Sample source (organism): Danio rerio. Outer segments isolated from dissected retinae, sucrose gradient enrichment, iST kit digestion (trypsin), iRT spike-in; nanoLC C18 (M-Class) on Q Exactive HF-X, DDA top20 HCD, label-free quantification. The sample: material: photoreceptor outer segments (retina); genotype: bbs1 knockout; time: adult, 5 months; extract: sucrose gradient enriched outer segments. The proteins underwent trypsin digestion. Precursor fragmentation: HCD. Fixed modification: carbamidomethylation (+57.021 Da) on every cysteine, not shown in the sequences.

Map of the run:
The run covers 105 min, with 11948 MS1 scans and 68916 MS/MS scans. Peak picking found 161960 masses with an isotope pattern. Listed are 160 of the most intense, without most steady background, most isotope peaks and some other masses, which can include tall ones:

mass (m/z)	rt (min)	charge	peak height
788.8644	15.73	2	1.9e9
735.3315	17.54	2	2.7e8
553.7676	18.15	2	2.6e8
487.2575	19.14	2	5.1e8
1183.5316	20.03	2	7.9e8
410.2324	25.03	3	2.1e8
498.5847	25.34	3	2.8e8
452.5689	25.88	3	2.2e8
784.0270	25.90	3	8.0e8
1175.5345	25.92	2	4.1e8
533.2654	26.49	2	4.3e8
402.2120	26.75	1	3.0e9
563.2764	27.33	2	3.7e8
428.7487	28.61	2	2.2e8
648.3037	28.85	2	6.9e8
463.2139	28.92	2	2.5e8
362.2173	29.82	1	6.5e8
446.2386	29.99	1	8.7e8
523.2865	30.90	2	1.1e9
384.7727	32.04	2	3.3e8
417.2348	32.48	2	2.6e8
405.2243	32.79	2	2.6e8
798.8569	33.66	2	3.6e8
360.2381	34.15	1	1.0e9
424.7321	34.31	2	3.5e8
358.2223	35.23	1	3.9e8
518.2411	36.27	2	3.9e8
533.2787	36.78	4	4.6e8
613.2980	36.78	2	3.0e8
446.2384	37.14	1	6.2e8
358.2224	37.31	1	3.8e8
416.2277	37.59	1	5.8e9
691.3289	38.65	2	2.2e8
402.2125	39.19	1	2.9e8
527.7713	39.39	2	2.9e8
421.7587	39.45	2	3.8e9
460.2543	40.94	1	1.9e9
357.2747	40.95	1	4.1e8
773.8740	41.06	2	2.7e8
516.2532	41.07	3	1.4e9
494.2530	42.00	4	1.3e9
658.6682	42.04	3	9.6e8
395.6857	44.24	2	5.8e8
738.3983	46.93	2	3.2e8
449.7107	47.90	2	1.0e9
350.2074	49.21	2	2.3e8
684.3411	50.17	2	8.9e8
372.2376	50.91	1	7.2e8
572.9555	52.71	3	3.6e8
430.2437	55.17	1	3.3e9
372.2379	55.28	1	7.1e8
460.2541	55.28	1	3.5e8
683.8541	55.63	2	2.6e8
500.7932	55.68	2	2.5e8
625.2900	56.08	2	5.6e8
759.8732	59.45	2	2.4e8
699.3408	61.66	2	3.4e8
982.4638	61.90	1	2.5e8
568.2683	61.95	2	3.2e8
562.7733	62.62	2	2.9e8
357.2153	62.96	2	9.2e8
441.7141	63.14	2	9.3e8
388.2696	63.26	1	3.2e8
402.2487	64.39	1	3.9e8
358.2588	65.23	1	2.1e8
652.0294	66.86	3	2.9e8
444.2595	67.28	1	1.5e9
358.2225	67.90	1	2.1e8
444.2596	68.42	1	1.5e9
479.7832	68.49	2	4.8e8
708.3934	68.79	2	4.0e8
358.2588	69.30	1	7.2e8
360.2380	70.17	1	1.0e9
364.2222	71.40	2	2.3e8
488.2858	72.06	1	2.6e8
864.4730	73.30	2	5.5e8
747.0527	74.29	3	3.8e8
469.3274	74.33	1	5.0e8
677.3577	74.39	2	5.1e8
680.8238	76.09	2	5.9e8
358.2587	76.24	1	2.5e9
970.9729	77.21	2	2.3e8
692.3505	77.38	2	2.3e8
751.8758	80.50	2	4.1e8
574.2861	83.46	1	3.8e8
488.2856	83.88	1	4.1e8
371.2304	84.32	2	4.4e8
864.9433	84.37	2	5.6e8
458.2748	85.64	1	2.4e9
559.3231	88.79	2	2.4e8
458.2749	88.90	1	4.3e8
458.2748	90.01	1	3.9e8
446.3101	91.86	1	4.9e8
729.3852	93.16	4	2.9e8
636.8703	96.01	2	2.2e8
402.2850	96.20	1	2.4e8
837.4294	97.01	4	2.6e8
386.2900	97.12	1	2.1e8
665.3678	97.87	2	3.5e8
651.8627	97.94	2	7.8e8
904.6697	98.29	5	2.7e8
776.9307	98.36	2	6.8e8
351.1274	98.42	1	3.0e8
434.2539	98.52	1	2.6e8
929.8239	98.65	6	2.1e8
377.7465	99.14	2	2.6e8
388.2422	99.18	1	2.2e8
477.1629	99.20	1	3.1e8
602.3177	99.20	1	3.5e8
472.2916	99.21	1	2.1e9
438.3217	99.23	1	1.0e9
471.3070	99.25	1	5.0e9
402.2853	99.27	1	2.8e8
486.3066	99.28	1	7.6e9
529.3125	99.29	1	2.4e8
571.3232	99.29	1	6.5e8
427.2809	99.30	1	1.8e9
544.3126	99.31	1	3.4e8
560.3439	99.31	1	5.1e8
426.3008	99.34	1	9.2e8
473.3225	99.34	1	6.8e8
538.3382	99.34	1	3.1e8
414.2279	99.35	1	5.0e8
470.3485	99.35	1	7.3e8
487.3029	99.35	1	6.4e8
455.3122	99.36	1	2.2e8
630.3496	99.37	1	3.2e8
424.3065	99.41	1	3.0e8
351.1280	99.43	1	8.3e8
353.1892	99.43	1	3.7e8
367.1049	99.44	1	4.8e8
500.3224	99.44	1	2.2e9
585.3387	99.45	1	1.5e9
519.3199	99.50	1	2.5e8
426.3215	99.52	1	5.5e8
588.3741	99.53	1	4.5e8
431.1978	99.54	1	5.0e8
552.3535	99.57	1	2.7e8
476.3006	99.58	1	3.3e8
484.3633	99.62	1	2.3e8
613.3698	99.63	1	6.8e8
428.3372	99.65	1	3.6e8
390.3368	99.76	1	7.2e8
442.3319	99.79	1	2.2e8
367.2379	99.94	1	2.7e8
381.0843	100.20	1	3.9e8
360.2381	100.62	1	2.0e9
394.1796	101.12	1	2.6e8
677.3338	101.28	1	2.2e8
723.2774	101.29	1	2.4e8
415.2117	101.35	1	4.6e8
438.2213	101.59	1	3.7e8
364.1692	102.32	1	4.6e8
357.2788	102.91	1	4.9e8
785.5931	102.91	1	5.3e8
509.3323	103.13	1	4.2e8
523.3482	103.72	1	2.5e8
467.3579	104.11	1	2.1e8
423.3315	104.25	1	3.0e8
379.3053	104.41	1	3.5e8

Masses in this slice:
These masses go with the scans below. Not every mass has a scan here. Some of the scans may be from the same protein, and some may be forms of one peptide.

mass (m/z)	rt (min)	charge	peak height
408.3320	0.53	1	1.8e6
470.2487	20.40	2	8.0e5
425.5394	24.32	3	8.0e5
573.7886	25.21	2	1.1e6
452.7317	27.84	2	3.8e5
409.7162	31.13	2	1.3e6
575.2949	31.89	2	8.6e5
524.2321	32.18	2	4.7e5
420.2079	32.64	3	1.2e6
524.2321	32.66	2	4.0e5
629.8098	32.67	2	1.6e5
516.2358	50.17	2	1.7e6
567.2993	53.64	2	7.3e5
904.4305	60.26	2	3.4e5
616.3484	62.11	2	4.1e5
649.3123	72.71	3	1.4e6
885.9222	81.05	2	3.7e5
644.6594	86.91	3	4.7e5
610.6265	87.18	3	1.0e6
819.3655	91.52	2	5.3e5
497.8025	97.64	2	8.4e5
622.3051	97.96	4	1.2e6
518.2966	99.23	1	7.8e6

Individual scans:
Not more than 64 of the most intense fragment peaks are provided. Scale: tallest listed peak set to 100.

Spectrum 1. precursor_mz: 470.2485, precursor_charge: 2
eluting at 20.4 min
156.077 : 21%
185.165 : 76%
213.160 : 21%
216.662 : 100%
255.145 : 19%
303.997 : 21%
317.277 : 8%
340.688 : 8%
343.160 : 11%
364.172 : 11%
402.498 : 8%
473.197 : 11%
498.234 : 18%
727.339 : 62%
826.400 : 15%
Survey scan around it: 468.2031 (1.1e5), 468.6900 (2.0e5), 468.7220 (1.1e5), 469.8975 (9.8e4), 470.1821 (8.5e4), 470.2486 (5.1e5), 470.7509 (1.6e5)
Peak assignments: y1+ +H at 156.077, y2+ +V at 255.145, y4+ +NE at 498.234, y6+ +TQ at 727.339, y6++ at 364.172, y7+ +V at 826.400, b2+ +IV at 213.160, a2+ at 185.165, int NEV at 343.160, int TQNE at 473.197
Candidate: IVTQNEVH
ID confidence: 0.99
Alternatives: -
Protein: Succinyl-CoA:glutarate CoA-transferase (sugct, A0AB13AA97)

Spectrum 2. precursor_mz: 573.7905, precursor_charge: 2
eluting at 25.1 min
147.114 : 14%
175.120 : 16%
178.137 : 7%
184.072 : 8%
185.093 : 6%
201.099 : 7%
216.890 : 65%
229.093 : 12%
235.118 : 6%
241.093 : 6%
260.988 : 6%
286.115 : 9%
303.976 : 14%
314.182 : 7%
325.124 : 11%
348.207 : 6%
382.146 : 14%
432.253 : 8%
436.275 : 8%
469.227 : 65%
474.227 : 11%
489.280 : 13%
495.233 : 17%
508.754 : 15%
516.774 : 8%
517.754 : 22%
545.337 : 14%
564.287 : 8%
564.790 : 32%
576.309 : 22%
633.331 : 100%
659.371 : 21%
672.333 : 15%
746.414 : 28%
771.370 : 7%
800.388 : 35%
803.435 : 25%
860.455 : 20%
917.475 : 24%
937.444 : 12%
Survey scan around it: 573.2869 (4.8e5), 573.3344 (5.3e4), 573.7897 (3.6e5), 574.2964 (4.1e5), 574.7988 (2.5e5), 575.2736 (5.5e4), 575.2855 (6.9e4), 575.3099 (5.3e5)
Peak assignments: y1+ +K at 147.114, y4+ +DAV at 432.253, y5+ +L at 545.337, y7+ +GG at 659.371, y8+ +S at 746.414, y9+ +G at 803.435, y10+ +N at 917.475, prec-H2O++ at 564.790
Candidate: QTNGSGGLDAVK
ID confidence: 0.95
Alternatives: -
Protein: Bcl-2-like protein 1 (bcl2l1, Q90Z98)

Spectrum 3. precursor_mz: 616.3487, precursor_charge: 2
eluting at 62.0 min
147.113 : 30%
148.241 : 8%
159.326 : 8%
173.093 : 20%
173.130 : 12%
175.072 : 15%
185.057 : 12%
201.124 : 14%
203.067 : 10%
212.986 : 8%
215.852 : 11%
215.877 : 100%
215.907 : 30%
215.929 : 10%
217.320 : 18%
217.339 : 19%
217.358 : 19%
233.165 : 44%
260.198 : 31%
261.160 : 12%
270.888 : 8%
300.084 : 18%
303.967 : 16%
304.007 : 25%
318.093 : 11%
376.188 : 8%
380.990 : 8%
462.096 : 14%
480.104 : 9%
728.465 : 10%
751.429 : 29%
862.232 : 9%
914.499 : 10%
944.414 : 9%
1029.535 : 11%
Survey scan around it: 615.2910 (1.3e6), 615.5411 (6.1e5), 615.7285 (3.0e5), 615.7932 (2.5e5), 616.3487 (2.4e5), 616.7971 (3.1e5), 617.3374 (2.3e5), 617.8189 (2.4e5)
Peak assignments: no ion series assigned
Candidate: not identified

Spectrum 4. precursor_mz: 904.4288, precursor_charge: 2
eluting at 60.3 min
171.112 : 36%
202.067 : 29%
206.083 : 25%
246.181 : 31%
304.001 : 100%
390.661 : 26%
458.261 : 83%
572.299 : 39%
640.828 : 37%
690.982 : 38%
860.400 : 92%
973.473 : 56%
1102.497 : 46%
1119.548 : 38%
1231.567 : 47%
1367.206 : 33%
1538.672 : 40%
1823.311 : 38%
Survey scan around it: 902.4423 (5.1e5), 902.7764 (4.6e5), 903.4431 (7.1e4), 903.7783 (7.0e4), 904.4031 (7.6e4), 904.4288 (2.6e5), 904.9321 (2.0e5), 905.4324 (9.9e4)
Peak assignments: y2+ +VK at 246.181, y4+ +PD at 458.261, y5+ +N at 572.299, y7+ +CQ at 860.400, y8+ +L at 973.473, y10+ +EE at 1231.567, y13+ +GSY at 1538.672, b2+ +GI at 171.112
Candidate: GIVGSYEELCQNPDVK
ID confidence: 0.99
Alternatives: -
Protein: Long-chain-fatty-acid--CoA ligase 6 isoform X1 (acsl2, A0AC58GC87)

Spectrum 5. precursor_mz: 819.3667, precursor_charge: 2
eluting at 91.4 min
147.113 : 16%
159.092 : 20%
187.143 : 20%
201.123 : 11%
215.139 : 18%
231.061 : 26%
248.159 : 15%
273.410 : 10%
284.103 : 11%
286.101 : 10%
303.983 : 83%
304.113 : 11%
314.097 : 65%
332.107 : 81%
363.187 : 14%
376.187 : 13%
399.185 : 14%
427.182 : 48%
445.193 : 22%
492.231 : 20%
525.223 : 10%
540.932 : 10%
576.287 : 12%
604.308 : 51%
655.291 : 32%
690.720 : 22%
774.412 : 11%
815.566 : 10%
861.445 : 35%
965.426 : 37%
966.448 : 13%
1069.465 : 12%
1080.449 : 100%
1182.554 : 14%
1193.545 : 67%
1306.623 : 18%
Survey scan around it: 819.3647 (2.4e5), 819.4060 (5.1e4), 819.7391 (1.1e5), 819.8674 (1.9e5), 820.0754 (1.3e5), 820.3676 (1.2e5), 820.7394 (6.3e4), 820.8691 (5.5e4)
Peak assignments: y1+ +K at 147.113, y2+ +T at 248.159, y3+ +D at 363.187, y4+ +E at 492.231, y5+ +Y at 655.291, y7+ +FY at 965.426, y8+ +D at 1080.449, y9+ +L at 1193.545, y10+ +L at 1306.623, b2+ +DD at 231.061, b3+ +T at 332.107, b4+ +L at 445.193, b3-H2O+ at 314.097, b4-H2O+ at 427.182, a3+ at 304.113, int TL-CO at 187.143, int TL at 215.139, int LDF at 376.187
Candidate: DDTLLDFYYEDTK
ID confidence: 0.99
Alternatives: -
Protein: Long-chain-fatty-acid--CoA ligase 6 isoform X1 (acsl2, A0AC58GC87)

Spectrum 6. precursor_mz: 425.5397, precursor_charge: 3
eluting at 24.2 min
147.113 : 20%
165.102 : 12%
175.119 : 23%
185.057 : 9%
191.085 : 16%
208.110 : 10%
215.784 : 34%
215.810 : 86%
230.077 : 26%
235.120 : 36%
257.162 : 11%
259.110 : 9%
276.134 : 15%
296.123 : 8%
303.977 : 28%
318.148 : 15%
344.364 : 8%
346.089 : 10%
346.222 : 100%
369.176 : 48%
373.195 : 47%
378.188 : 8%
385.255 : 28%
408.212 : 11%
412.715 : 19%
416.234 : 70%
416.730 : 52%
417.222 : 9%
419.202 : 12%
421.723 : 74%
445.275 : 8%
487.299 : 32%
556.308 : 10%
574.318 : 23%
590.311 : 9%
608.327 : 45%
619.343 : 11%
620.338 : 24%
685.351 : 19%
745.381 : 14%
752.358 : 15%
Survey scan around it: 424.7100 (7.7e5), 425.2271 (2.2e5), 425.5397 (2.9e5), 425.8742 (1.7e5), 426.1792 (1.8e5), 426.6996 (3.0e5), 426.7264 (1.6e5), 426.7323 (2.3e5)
Peak assignments: y1+ +K at 147.113, y4+ +SSS at 408.212, y6+ +SL at 608.327, y7+ +H at 745.381, y7++ at 373.195, y8++ +P at 421.723, b3+ +M[Oxidation]AV at 318.148, y6-H2O+ at 590.311, y8-H2O++ at 412.715, b4-CH4SO+ at 369.176, a2+ at 191.085
Candidate: M[Oxidation]AVDPHSLSSSK
ID confidence: 0.99
Alternatives: -
Protein: Calbindin 2, (Calretinin) (calb2b, Q6PC56)

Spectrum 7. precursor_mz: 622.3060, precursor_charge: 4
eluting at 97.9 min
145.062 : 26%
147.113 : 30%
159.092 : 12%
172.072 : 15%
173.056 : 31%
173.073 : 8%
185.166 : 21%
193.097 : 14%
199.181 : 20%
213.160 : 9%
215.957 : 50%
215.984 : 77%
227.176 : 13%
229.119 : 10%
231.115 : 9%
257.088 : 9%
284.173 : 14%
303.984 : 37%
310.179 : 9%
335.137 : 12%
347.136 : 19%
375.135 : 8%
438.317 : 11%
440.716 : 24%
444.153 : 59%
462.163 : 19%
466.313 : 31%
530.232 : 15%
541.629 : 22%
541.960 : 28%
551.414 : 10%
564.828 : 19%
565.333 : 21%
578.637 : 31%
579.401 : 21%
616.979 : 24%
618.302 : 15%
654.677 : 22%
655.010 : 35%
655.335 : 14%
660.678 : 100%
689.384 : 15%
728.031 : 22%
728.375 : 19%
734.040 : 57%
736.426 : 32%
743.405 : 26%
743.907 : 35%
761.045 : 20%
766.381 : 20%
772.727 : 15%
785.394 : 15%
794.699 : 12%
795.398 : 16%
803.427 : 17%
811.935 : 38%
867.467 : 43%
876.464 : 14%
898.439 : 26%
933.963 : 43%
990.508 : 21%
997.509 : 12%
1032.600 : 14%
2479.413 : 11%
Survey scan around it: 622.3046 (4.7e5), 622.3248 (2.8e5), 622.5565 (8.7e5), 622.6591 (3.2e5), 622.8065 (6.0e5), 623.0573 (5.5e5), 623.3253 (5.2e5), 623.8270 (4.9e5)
Peak assignments: y1+ +K at 147.113, y2+ +H at 284.173, y9++ at 564.828, y12++ +ELD at 743.405, y13++ +H at 811.935, y13+++ at 541.629, y14++ +E at 876.464, y15++ +D at 933.963, y16++ +I at 990.508, y16+++ at 660.678, y18+++ +GY at 734.040, b2+ +DG at 173.056, y13-NH3++ at 803.427, y14-H2O++ at 867.467, a2+ at 145.062, int NGY at 335.137, y13+++ isotope at 541.960, y9++ isotope at 565.333, y12++ isotope at 743.907
Candidate: DGNGYIDEHELDALLRDLYHK
ID confidence: 0.99
Alternatives: -
Protein: Calbindin 2, (Calretinin) (calb2b, Q6PC56)

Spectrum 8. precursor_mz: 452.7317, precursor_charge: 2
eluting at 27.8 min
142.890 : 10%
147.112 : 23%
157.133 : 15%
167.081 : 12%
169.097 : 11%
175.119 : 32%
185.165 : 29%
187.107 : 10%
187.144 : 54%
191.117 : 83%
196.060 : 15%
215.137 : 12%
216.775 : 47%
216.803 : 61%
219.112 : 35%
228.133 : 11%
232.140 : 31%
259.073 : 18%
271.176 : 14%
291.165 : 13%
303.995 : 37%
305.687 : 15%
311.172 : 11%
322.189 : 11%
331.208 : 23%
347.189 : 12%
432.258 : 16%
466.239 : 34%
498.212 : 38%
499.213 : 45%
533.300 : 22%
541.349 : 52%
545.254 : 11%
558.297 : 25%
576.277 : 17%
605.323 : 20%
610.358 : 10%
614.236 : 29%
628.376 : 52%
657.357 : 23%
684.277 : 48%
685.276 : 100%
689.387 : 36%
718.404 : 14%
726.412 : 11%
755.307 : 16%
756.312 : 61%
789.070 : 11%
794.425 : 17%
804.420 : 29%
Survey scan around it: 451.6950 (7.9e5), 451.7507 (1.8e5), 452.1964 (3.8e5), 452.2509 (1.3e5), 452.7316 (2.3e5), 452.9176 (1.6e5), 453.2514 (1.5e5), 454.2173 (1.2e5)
Peak assignments: y1+ +R at 175.119, y2+ +G at 232.140, y3+ +V at 331.208, y5+ +PL at 541.349, y5++ at 271.176, y6+ +S at 628.376, y6-H2O++ at 305.687, b2-H2O+ at 259.073
Candidate: EM[Oxidation]SPLVGR
ID confidence: 0.85
Alternatives: -
Protein: Bcl-2-like protein 1 (bcl2l1, Q90Z98)

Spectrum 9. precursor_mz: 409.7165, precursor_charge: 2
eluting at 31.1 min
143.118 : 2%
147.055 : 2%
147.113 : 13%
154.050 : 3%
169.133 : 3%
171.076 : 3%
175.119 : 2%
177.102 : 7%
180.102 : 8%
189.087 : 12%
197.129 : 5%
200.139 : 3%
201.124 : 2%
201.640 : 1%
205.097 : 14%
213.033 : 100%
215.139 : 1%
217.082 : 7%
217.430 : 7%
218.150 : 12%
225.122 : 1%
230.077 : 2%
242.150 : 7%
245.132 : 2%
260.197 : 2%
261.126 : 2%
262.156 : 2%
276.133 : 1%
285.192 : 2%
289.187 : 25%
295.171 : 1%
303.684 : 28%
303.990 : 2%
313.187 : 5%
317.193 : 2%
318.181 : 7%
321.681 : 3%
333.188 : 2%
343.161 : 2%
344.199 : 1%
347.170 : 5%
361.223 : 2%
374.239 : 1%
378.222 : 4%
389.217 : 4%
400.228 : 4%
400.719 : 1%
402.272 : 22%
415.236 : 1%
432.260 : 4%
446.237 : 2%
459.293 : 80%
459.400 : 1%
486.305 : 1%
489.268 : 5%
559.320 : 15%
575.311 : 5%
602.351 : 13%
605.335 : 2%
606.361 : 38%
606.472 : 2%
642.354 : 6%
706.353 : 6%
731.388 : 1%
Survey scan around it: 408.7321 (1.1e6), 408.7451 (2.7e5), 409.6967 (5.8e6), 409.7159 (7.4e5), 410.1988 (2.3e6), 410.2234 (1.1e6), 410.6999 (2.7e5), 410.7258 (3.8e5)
Peak assignments: y1+ +K at 147.113, y2+ +L at 260.197, y3+ +N at 374.239, y4+ +D at 489.268, y5+ +L at 602.351, y6+ +E at 731.388, b2+ +SE at 217.082, a2+ at 189.087
Candidate: SELDNLK
ID confidence: 0.90
Alternatives: -
Protein: Long-chain-fatty-acid--CoA ligase 6 isoform X1 (acsl2, A0AC58GC87)

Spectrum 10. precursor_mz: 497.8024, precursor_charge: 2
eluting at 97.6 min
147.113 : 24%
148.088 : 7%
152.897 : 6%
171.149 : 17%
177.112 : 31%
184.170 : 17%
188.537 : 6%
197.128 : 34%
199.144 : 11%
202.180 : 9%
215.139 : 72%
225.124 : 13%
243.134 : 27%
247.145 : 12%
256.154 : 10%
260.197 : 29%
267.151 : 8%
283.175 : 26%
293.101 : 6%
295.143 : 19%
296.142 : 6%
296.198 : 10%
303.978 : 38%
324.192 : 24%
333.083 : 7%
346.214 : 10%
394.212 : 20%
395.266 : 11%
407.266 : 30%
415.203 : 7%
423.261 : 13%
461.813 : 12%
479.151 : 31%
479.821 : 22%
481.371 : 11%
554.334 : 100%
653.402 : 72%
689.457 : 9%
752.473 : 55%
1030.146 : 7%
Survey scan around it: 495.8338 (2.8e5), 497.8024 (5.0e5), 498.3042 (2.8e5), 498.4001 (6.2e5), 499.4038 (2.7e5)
Peak assignments: y1+ +K at 147.113, y2+ +I at 260.197, y3+ +F at 407.266, y4+ +F at 554.334, y5+ +V at 653.402, y6+ +V at 752.473, b2+ +EL at 243.134, b2-H2O+ at 225.124, b3-H2O+ at 324.192, b4-H2O+ at 423.261, a2+ at 215.139, int VV-CO at 171.149, int VV at 199.144, int VF at 247.145, int FF-CO at 267.151, int FF at 295.143, int VVF at 346.214, int VFF at 394.212
Candidate: ELVVFFIK
ID confidence: 0.99
Alternatives: -
Protein: Bcl-2-like protein 1 (bcl2l1, Q90Z98)

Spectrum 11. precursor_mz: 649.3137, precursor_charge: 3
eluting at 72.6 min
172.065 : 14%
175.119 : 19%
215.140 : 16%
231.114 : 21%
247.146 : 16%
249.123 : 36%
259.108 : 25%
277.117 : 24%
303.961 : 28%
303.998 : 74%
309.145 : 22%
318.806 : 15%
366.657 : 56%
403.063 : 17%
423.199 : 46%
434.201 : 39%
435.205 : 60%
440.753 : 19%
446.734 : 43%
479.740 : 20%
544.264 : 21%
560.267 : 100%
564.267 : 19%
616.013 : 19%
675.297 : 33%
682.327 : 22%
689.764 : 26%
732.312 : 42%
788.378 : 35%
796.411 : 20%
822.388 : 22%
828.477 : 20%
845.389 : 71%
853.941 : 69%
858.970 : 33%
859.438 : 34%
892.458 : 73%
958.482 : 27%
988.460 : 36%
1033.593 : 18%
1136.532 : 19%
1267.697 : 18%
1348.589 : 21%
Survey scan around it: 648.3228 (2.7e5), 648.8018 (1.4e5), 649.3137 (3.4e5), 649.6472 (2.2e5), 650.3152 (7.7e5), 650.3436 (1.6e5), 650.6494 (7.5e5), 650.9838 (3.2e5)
Peak assignments: y5+ at 560.267, y6+ +D at 675.297, y7+ +I at 788.378, y9+ +EA at 988.460, b5++ at 309.145, b6+ +D at 732.312, b6++ at 366.657, b7+ +L at 845.389, b7++ at 423.199, b8+ +L at 958.482, b8++ at 479.740, b9++ +E at 544.264
Candidate: HHNEVDLLEAIDPNDSK
ID confidence: 0.99
Alternatives: -
Protein: Prostaglandin E synthase 3 (ptges3a, Q7SZQ8)

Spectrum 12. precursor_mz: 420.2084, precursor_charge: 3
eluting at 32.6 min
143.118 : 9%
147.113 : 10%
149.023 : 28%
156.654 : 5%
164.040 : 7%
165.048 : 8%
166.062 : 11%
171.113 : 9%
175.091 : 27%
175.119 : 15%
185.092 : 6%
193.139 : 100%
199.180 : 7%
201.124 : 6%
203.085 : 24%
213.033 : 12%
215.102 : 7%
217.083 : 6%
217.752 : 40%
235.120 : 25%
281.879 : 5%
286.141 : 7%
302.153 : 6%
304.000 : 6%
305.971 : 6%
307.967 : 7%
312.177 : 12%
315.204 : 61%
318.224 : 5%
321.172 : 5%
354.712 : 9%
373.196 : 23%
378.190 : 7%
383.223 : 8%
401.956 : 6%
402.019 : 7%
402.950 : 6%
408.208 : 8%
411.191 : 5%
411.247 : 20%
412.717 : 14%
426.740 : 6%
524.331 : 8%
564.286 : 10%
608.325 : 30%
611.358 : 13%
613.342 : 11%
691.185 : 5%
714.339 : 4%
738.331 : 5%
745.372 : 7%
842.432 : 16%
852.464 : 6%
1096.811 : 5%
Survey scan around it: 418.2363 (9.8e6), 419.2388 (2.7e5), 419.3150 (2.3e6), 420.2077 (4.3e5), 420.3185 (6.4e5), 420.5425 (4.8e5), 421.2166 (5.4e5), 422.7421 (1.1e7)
Against scan 6, this peptide measures about 15.99 Da lighter. Recurring here: that scan's y1+, y4+, y6+, y7+ and y7++. Moved by the same mass: that scan's b3+ to 302.153.
Peak assignments: y1+ +K at 147.113, y3+ +SS at 321.172, y4+ +S at 408.208, y6+ +SL at 608.325, y7+ +H at 745.372, y7++ at 373.196, y8+ +P at 842.432, y11++ +AVD at 564.286, b2+ +MA at 203.085, b3+ +V at 302.153, b7+ at 738.331, y8-H2O++ at 412.717, a2+ at 175.091, int AVD at 286.141
Candidate: MAVDPHSLSSSK
ID confidence: 0.99
Alternatives: -
Protein: Calbindin 2, (Calretinin) (calb2b, Q6PC56)

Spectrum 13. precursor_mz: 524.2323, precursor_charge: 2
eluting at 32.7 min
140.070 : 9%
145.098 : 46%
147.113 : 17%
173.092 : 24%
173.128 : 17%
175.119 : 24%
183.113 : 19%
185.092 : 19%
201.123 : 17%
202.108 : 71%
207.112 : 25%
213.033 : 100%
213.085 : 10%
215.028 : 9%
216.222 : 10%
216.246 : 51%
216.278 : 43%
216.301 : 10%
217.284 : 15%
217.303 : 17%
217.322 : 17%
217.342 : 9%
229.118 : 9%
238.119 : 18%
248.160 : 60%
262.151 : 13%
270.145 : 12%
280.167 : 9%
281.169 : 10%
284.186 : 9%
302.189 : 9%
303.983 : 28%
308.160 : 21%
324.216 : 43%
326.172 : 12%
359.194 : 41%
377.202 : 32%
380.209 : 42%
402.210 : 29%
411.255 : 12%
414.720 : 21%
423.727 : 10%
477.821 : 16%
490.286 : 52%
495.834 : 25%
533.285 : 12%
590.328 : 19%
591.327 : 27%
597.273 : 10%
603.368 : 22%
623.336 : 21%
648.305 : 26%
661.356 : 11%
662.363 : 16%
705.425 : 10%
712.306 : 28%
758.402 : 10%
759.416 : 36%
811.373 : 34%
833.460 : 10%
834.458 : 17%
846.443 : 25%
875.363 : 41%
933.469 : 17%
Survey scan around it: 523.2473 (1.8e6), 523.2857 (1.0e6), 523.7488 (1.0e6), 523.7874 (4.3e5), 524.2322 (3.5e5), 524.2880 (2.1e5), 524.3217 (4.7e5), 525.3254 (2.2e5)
Peak assignments: y1+ +R at 175.119, y4+ +M[Oxidation]FQ at 597.273, y5+ +D at 712.306, y6+ +Y at 875.363, b2+ +TA at 173.092, y5-CH4SO+ at 648.305, y6-CH4SO+ at 811.373, a2+ at 145.098, a3+ at 308.160
Candidate: TAYDM[Oxidation]FQR
ID confidence: 0.90
Alternatives: -
Protein: Long-chain-fatty-acid--CoA ligase 6 isoform X1 (acsl2, A0AC58GC87)

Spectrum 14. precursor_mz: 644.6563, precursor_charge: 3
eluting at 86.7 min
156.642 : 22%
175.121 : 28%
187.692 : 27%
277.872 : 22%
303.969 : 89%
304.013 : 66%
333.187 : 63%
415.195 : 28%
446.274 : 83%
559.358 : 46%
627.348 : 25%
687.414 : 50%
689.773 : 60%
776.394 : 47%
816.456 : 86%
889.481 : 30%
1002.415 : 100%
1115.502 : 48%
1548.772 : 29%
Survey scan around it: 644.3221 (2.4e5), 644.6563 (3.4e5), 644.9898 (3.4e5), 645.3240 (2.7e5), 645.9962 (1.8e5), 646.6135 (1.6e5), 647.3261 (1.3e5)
Peak assignments: y1+ +R at 175.121, y3+ +AS at 333.187, y4+ +L at 446.274, y5+ +L at 559.358, y6+ +Q at 687.414, y7+ +E at 816.456, b9+ at 1002.415, b10+ +I at 1115.502
Candidate: HTLGYGDEEIEQLLASR at M+1
ID confidence: 0.90
Alternatives: -
Protein: Succinyl-CoA:glutarate CoA-transferase (sugct, A0AB13AA97)

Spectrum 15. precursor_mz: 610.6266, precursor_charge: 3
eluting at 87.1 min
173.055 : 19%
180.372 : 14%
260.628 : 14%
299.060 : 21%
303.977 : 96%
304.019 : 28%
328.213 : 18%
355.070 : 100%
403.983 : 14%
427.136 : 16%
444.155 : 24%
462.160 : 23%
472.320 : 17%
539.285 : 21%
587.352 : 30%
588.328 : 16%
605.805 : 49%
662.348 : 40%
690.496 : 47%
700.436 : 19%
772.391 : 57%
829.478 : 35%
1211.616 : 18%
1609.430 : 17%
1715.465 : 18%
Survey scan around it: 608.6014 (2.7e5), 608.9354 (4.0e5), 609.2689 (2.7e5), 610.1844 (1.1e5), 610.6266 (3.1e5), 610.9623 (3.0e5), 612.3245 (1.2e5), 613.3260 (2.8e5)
Relative to scan 7, this peptide measures about 656.34 Da lighter. Shared peaks include scan 7's b2+. Shifted by that mass, divided by the ion's charge: that scan's y15++ to 605.805 (y10++ here), y16++ to 662.348 (y11++ here).
Peak assignments: y4+ at 472.320, y5+ +D at 587.352, y6+ +L at 700.436, y7+ +E at 829.478, y10++ +DEH at 605.805, y11++ +I at 662.348, y13++ +GY at 772.391, b2+ +DG at 173.055, y9-H2O++ at 539.285
Candidate: DGNGYIDEHELDALLR
ID confidence: 0.99
Alternatives: -
Protein: Calbindin 2, (Calretinin) (calb2b, Q6PC56)

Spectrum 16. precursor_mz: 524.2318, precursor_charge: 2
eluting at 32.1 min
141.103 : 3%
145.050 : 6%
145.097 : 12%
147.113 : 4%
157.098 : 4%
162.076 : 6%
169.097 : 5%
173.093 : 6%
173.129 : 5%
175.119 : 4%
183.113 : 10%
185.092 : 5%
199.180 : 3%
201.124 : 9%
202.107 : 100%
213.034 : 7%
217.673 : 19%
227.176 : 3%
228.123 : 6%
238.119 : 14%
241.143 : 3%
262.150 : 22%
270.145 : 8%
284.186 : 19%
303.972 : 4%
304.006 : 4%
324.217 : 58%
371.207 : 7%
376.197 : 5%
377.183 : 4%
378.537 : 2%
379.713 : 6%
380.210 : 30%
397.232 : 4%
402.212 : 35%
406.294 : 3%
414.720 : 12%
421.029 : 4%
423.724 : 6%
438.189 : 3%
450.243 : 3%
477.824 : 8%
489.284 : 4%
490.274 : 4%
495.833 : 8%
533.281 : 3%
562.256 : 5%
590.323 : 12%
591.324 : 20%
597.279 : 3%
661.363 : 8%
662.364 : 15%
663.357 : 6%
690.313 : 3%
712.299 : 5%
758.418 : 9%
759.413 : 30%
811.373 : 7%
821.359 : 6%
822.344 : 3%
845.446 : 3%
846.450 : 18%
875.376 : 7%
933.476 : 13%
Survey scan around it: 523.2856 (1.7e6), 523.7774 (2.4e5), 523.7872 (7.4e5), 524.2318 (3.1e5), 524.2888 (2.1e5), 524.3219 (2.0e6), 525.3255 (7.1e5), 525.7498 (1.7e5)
Same precursor as scan 13. Recurring here: that scan's b2+, y1+, y4+, y5+ and y6+.
Peak assignments: y1+ +R at 175.119, y3+ +FQ at 450.243, y4+ +M[Oxidation] at 597.279, y5+ +D at 712.299, y6+ +Y at 875.376, y6++ at 438.189, b2+ +TA at 173.093, y4-CH4SO+ at 533.281, y6-CH4SO+ at 811.373, a2+ at 145.097
Candidate: TAYDM[Oxidation]FQR
ID confidence: 0.90
Alternatives: -
Protein: Long-chain-fatty-acid--CoA ligase 6 isoform X1 (acsl2, A0AC58GC87)
Likely also present: LSSPATLNSR (2+, m/z 523.29): b2+ at 201.124, y2+ at 262.150, y5+ at 590.323, y6+ at 661.363, y7+ at 758.418, y8+ at 845.446

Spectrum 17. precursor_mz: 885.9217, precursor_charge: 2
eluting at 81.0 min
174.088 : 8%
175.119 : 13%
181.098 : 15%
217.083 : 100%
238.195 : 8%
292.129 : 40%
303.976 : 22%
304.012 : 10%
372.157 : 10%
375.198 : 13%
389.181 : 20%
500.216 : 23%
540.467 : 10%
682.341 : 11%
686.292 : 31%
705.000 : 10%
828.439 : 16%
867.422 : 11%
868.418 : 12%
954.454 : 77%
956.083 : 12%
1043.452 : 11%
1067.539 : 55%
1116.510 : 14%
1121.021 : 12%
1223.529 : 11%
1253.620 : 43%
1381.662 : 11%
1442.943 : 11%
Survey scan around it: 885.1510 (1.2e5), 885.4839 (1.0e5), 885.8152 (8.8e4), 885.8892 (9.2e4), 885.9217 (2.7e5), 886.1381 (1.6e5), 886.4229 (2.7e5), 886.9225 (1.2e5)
Peak assignments: y1+ +R at 175.119, y3+ +AE at 375.198, y7+ at 867.422, y8+ +S at 954.454, y9+ +I at 1067.539, y10+ +W at 1253.620, y11-H2O++ at 682.341, b3-H2O+ at 372.157, b4-H2O+ at 500.216, b5-H2O+ at 686.292, int YQ at 292.129, int PYQ at 389.181
Candidate: EPYQWISYTEVAER
ID confidence: 0.99
Alternatives: -
Protein: Long-chain-fatty-acid--CoA ligase 6 isoform X1 (acsl2, A0AC58GC87)

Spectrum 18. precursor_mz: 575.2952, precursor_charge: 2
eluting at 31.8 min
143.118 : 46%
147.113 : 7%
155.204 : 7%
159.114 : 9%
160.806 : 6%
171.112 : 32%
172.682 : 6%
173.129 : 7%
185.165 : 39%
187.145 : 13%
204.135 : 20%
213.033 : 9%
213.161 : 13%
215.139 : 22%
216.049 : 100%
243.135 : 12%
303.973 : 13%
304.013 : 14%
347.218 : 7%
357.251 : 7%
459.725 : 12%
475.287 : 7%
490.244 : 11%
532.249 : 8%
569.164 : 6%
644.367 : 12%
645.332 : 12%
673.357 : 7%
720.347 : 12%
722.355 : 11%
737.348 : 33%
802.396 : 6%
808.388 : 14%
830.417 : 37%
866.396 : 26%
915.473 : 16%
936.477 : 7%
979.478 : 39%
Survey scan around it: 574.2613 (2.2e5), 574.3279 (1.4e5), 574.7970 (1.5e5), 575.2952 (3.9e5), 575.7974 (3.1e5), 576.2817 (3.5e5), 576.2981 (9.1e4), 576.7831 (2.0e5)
Peak assignments: y1+ +K at 147.113, y2+ +G at 204.135, y5+ +TAV at 475.287, y7+ +DM[Oxidation] at 737.348, y8+ +E at 866.396, y9+ +L at 979.478, y9++ at 490.244, b2+ +AV at 171.112, y7-CH4SO+ at 673.357, y8-CH4SO+ at 802.396, a2+ at 143.118
Candidate: AVLEDM[Oxidation]TAVGK
ID confidence: 0.99
Alternatives: -
Protein: Long-chain-fatty-acid--CoA ligase 6 isoform X1 (acsl2, A0AC58GC87)

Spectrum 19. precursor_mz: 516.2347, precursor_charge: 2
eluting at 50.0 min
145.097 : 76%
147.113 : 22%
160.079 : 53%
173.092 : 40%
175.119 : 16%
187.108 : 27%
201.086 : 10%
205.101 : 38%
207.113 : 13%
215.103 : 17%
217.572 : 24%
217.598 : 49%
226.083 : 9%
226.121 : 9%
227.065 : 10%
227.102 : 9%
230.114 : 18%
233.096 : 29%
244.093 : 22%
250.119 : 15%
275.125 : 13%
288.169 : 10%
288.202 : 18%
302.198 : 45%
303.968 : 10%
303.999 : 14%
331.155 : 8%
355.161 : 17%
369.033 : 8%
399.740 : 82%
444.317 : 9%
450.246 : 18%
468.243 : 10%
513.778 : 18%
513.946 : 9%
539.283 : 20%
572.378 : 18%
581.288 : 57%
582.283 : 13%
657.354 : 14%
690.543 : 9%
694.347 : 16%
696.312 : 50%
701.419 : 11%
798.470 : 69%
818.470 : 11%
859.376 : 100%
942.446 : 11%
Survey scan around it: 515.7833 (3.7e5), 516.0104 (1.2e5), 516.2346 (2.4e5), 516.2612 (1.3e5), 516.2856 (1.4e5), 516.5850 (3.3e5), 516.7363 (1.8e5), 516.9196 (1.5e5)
Against scan 16, the neutral mass is about 15.99 Da lighter. Shared peaks include scan 16's b2+, y1+ and y3+. Shifted by that mass: that scan's y4+ to 581.288, y5+ to 696.312, y6+ to 859.376.
Peak assignments: y1+ +R at 175.119, y3+ +FQ at 450.246, y4+ +M at 581.288, y5+ +D at 696.312, y6+ +Y at 859.376, b2+ +TA at 173.092, a2+ at 145.097
Candidate: TAYDMFQR
ID confidence: 0.98
Alternatives: -
Protein: Long-chain-fatty-acid--CoA ligase 6 isoform X1 (acsl2, A0AC58GC87)

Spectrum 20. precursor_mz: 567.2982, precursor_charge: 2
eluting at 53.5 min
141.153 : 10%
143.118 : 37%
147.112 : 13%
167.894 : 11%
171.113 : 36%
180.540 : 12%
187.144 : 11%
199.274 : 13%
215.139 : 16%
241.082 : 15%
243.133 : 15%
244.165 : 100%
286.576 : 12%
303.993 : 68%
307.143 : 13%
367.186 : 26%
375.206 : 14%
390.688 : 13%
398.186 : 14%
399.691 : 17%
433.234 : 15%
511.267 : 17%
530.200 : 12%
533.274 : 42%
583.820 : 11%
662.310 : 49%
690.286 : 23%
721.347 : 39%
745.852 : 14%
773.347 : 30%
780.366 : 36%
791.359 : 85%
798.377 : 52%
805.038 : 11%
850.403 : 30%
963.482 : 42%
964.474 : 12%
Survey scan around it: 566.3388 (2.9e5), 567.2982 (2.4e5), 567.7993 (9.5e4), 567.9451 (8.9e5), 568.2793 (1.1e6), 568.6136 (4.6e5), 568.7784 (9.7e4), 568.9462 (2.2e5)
Compared with scan 18, this peptide measures about 15.99 Da lighter. Recurring here: that scan's b2+ and y1+. Moved by the same mass: scan 18's y7+ to 721.347, y8+ to 850.403, y9+ to 963.482.
Peak assignments: y1+ +K at 147.112, y7+ at 721.347, y8+ +E at 850.403, y9+ +L at 963.482, b2+ +AV at 171.113, a2+ at 143.118
Candidate: AVLEDMTAVGK
ID confidence: 0.90
Alternatives: -
Protein: Long-chain-fatty-acid--CoA ligase 6 isoform X1 (acsl2, A0AC58GC87)
Likely also present: LM[Oxidation]HLADTIEEGTMPK (3+, m/z 567.94): y2+ at 244.165, y3+ at 375.206, b3+ at 398.186, b4+ at 511.267, y5+ at 533.274, y7+ at 791.359, b7+ at 798.377

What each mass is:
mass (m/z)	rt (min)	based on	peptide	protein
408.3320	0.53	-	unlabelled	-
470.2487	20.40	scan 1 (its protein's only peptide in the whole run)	IVTQNEVH	sugct (rests on one peptide)
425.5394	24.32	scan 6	M[Oxidation]AVDPHSLSSSK	calb2b
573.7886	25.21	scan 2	QTNGSGGLDAVK	bcl2l1
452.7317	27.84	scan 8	EM[Oxidation]SPLVGR	bcl2l1
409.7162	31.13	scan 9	SELDNLK	acsl2
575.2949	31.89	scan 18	AVLEDM[Oxidation]TAVGK	acsl2
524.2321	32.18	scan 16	TAYDM[Oxidation]FQR	acsl2
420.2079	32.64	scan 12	MAVDPHSLSSSK	calb2b
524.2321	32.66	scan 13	TAYDM[Oxidation]FQR	acsl2
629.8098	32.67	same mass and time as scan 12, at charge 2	MAVDPHSLSSSK	calb2b
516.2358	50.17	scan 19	TAYDMFQR	acsl2
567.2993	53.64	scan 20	AVLEDMTAVGK	acsl2
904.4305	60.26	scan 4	GIVGSYEELCQNPDVK	acsl2
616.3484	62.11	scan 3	unlabelled	-
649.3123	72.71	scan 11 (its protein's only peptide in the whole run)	HHNEVDLLEAIDPNDSK	ptges3a (rests on one peptide)
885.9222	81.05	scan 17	EPYQWISYTEVAER	acsl2
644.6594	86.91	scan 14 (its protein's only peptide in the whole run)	HTLGYGDEEIEQLLASR at M+1	sugct (rests on one peptide)
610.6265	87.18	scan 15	DGNGYIDEHELDALLR	calb2b
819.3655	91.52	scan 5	DDTLLDFYYEDTK	acsl2
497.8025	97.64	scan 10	ELVVFFIK	bcl2l1
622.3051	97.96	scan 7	DGNGYIDEHELDALLRDLYHK	calb2b
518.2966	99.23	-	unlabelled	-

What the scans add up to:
- Scans 1 and 14: 2 peptides of Succinyl-CoA:glutarate CoA-transferase (sugct, A0AB13AA97). These scans cover residues 420-444 of its 444 residues.
- Scans 2, 8 and 10: 3 peptides of Bcl-2-like protein 1 (bcl2l1, Q90Z98). These scans cover residues 7-14, 79-90 and 161-168 of its 238 residues.
- Scans 4, 5, 9, 13, 16, 17, 18, 19 and 20: 6 peptides of Long-chain-fatty-acid--CoA ligase 6 isoform X1 (acsl2, A0AC58GC87). These scans cover residues 19-25, 95-115, 133-146, 633-648 and 650-660 of its 715 residues.
- Scans 6, 7, 12 and 15: 3 peptides of Calbindin 2, (Calretinin) (calb2b, Q6PC56). These scans cover residues 208-228 and 231-242 of its 269 residues.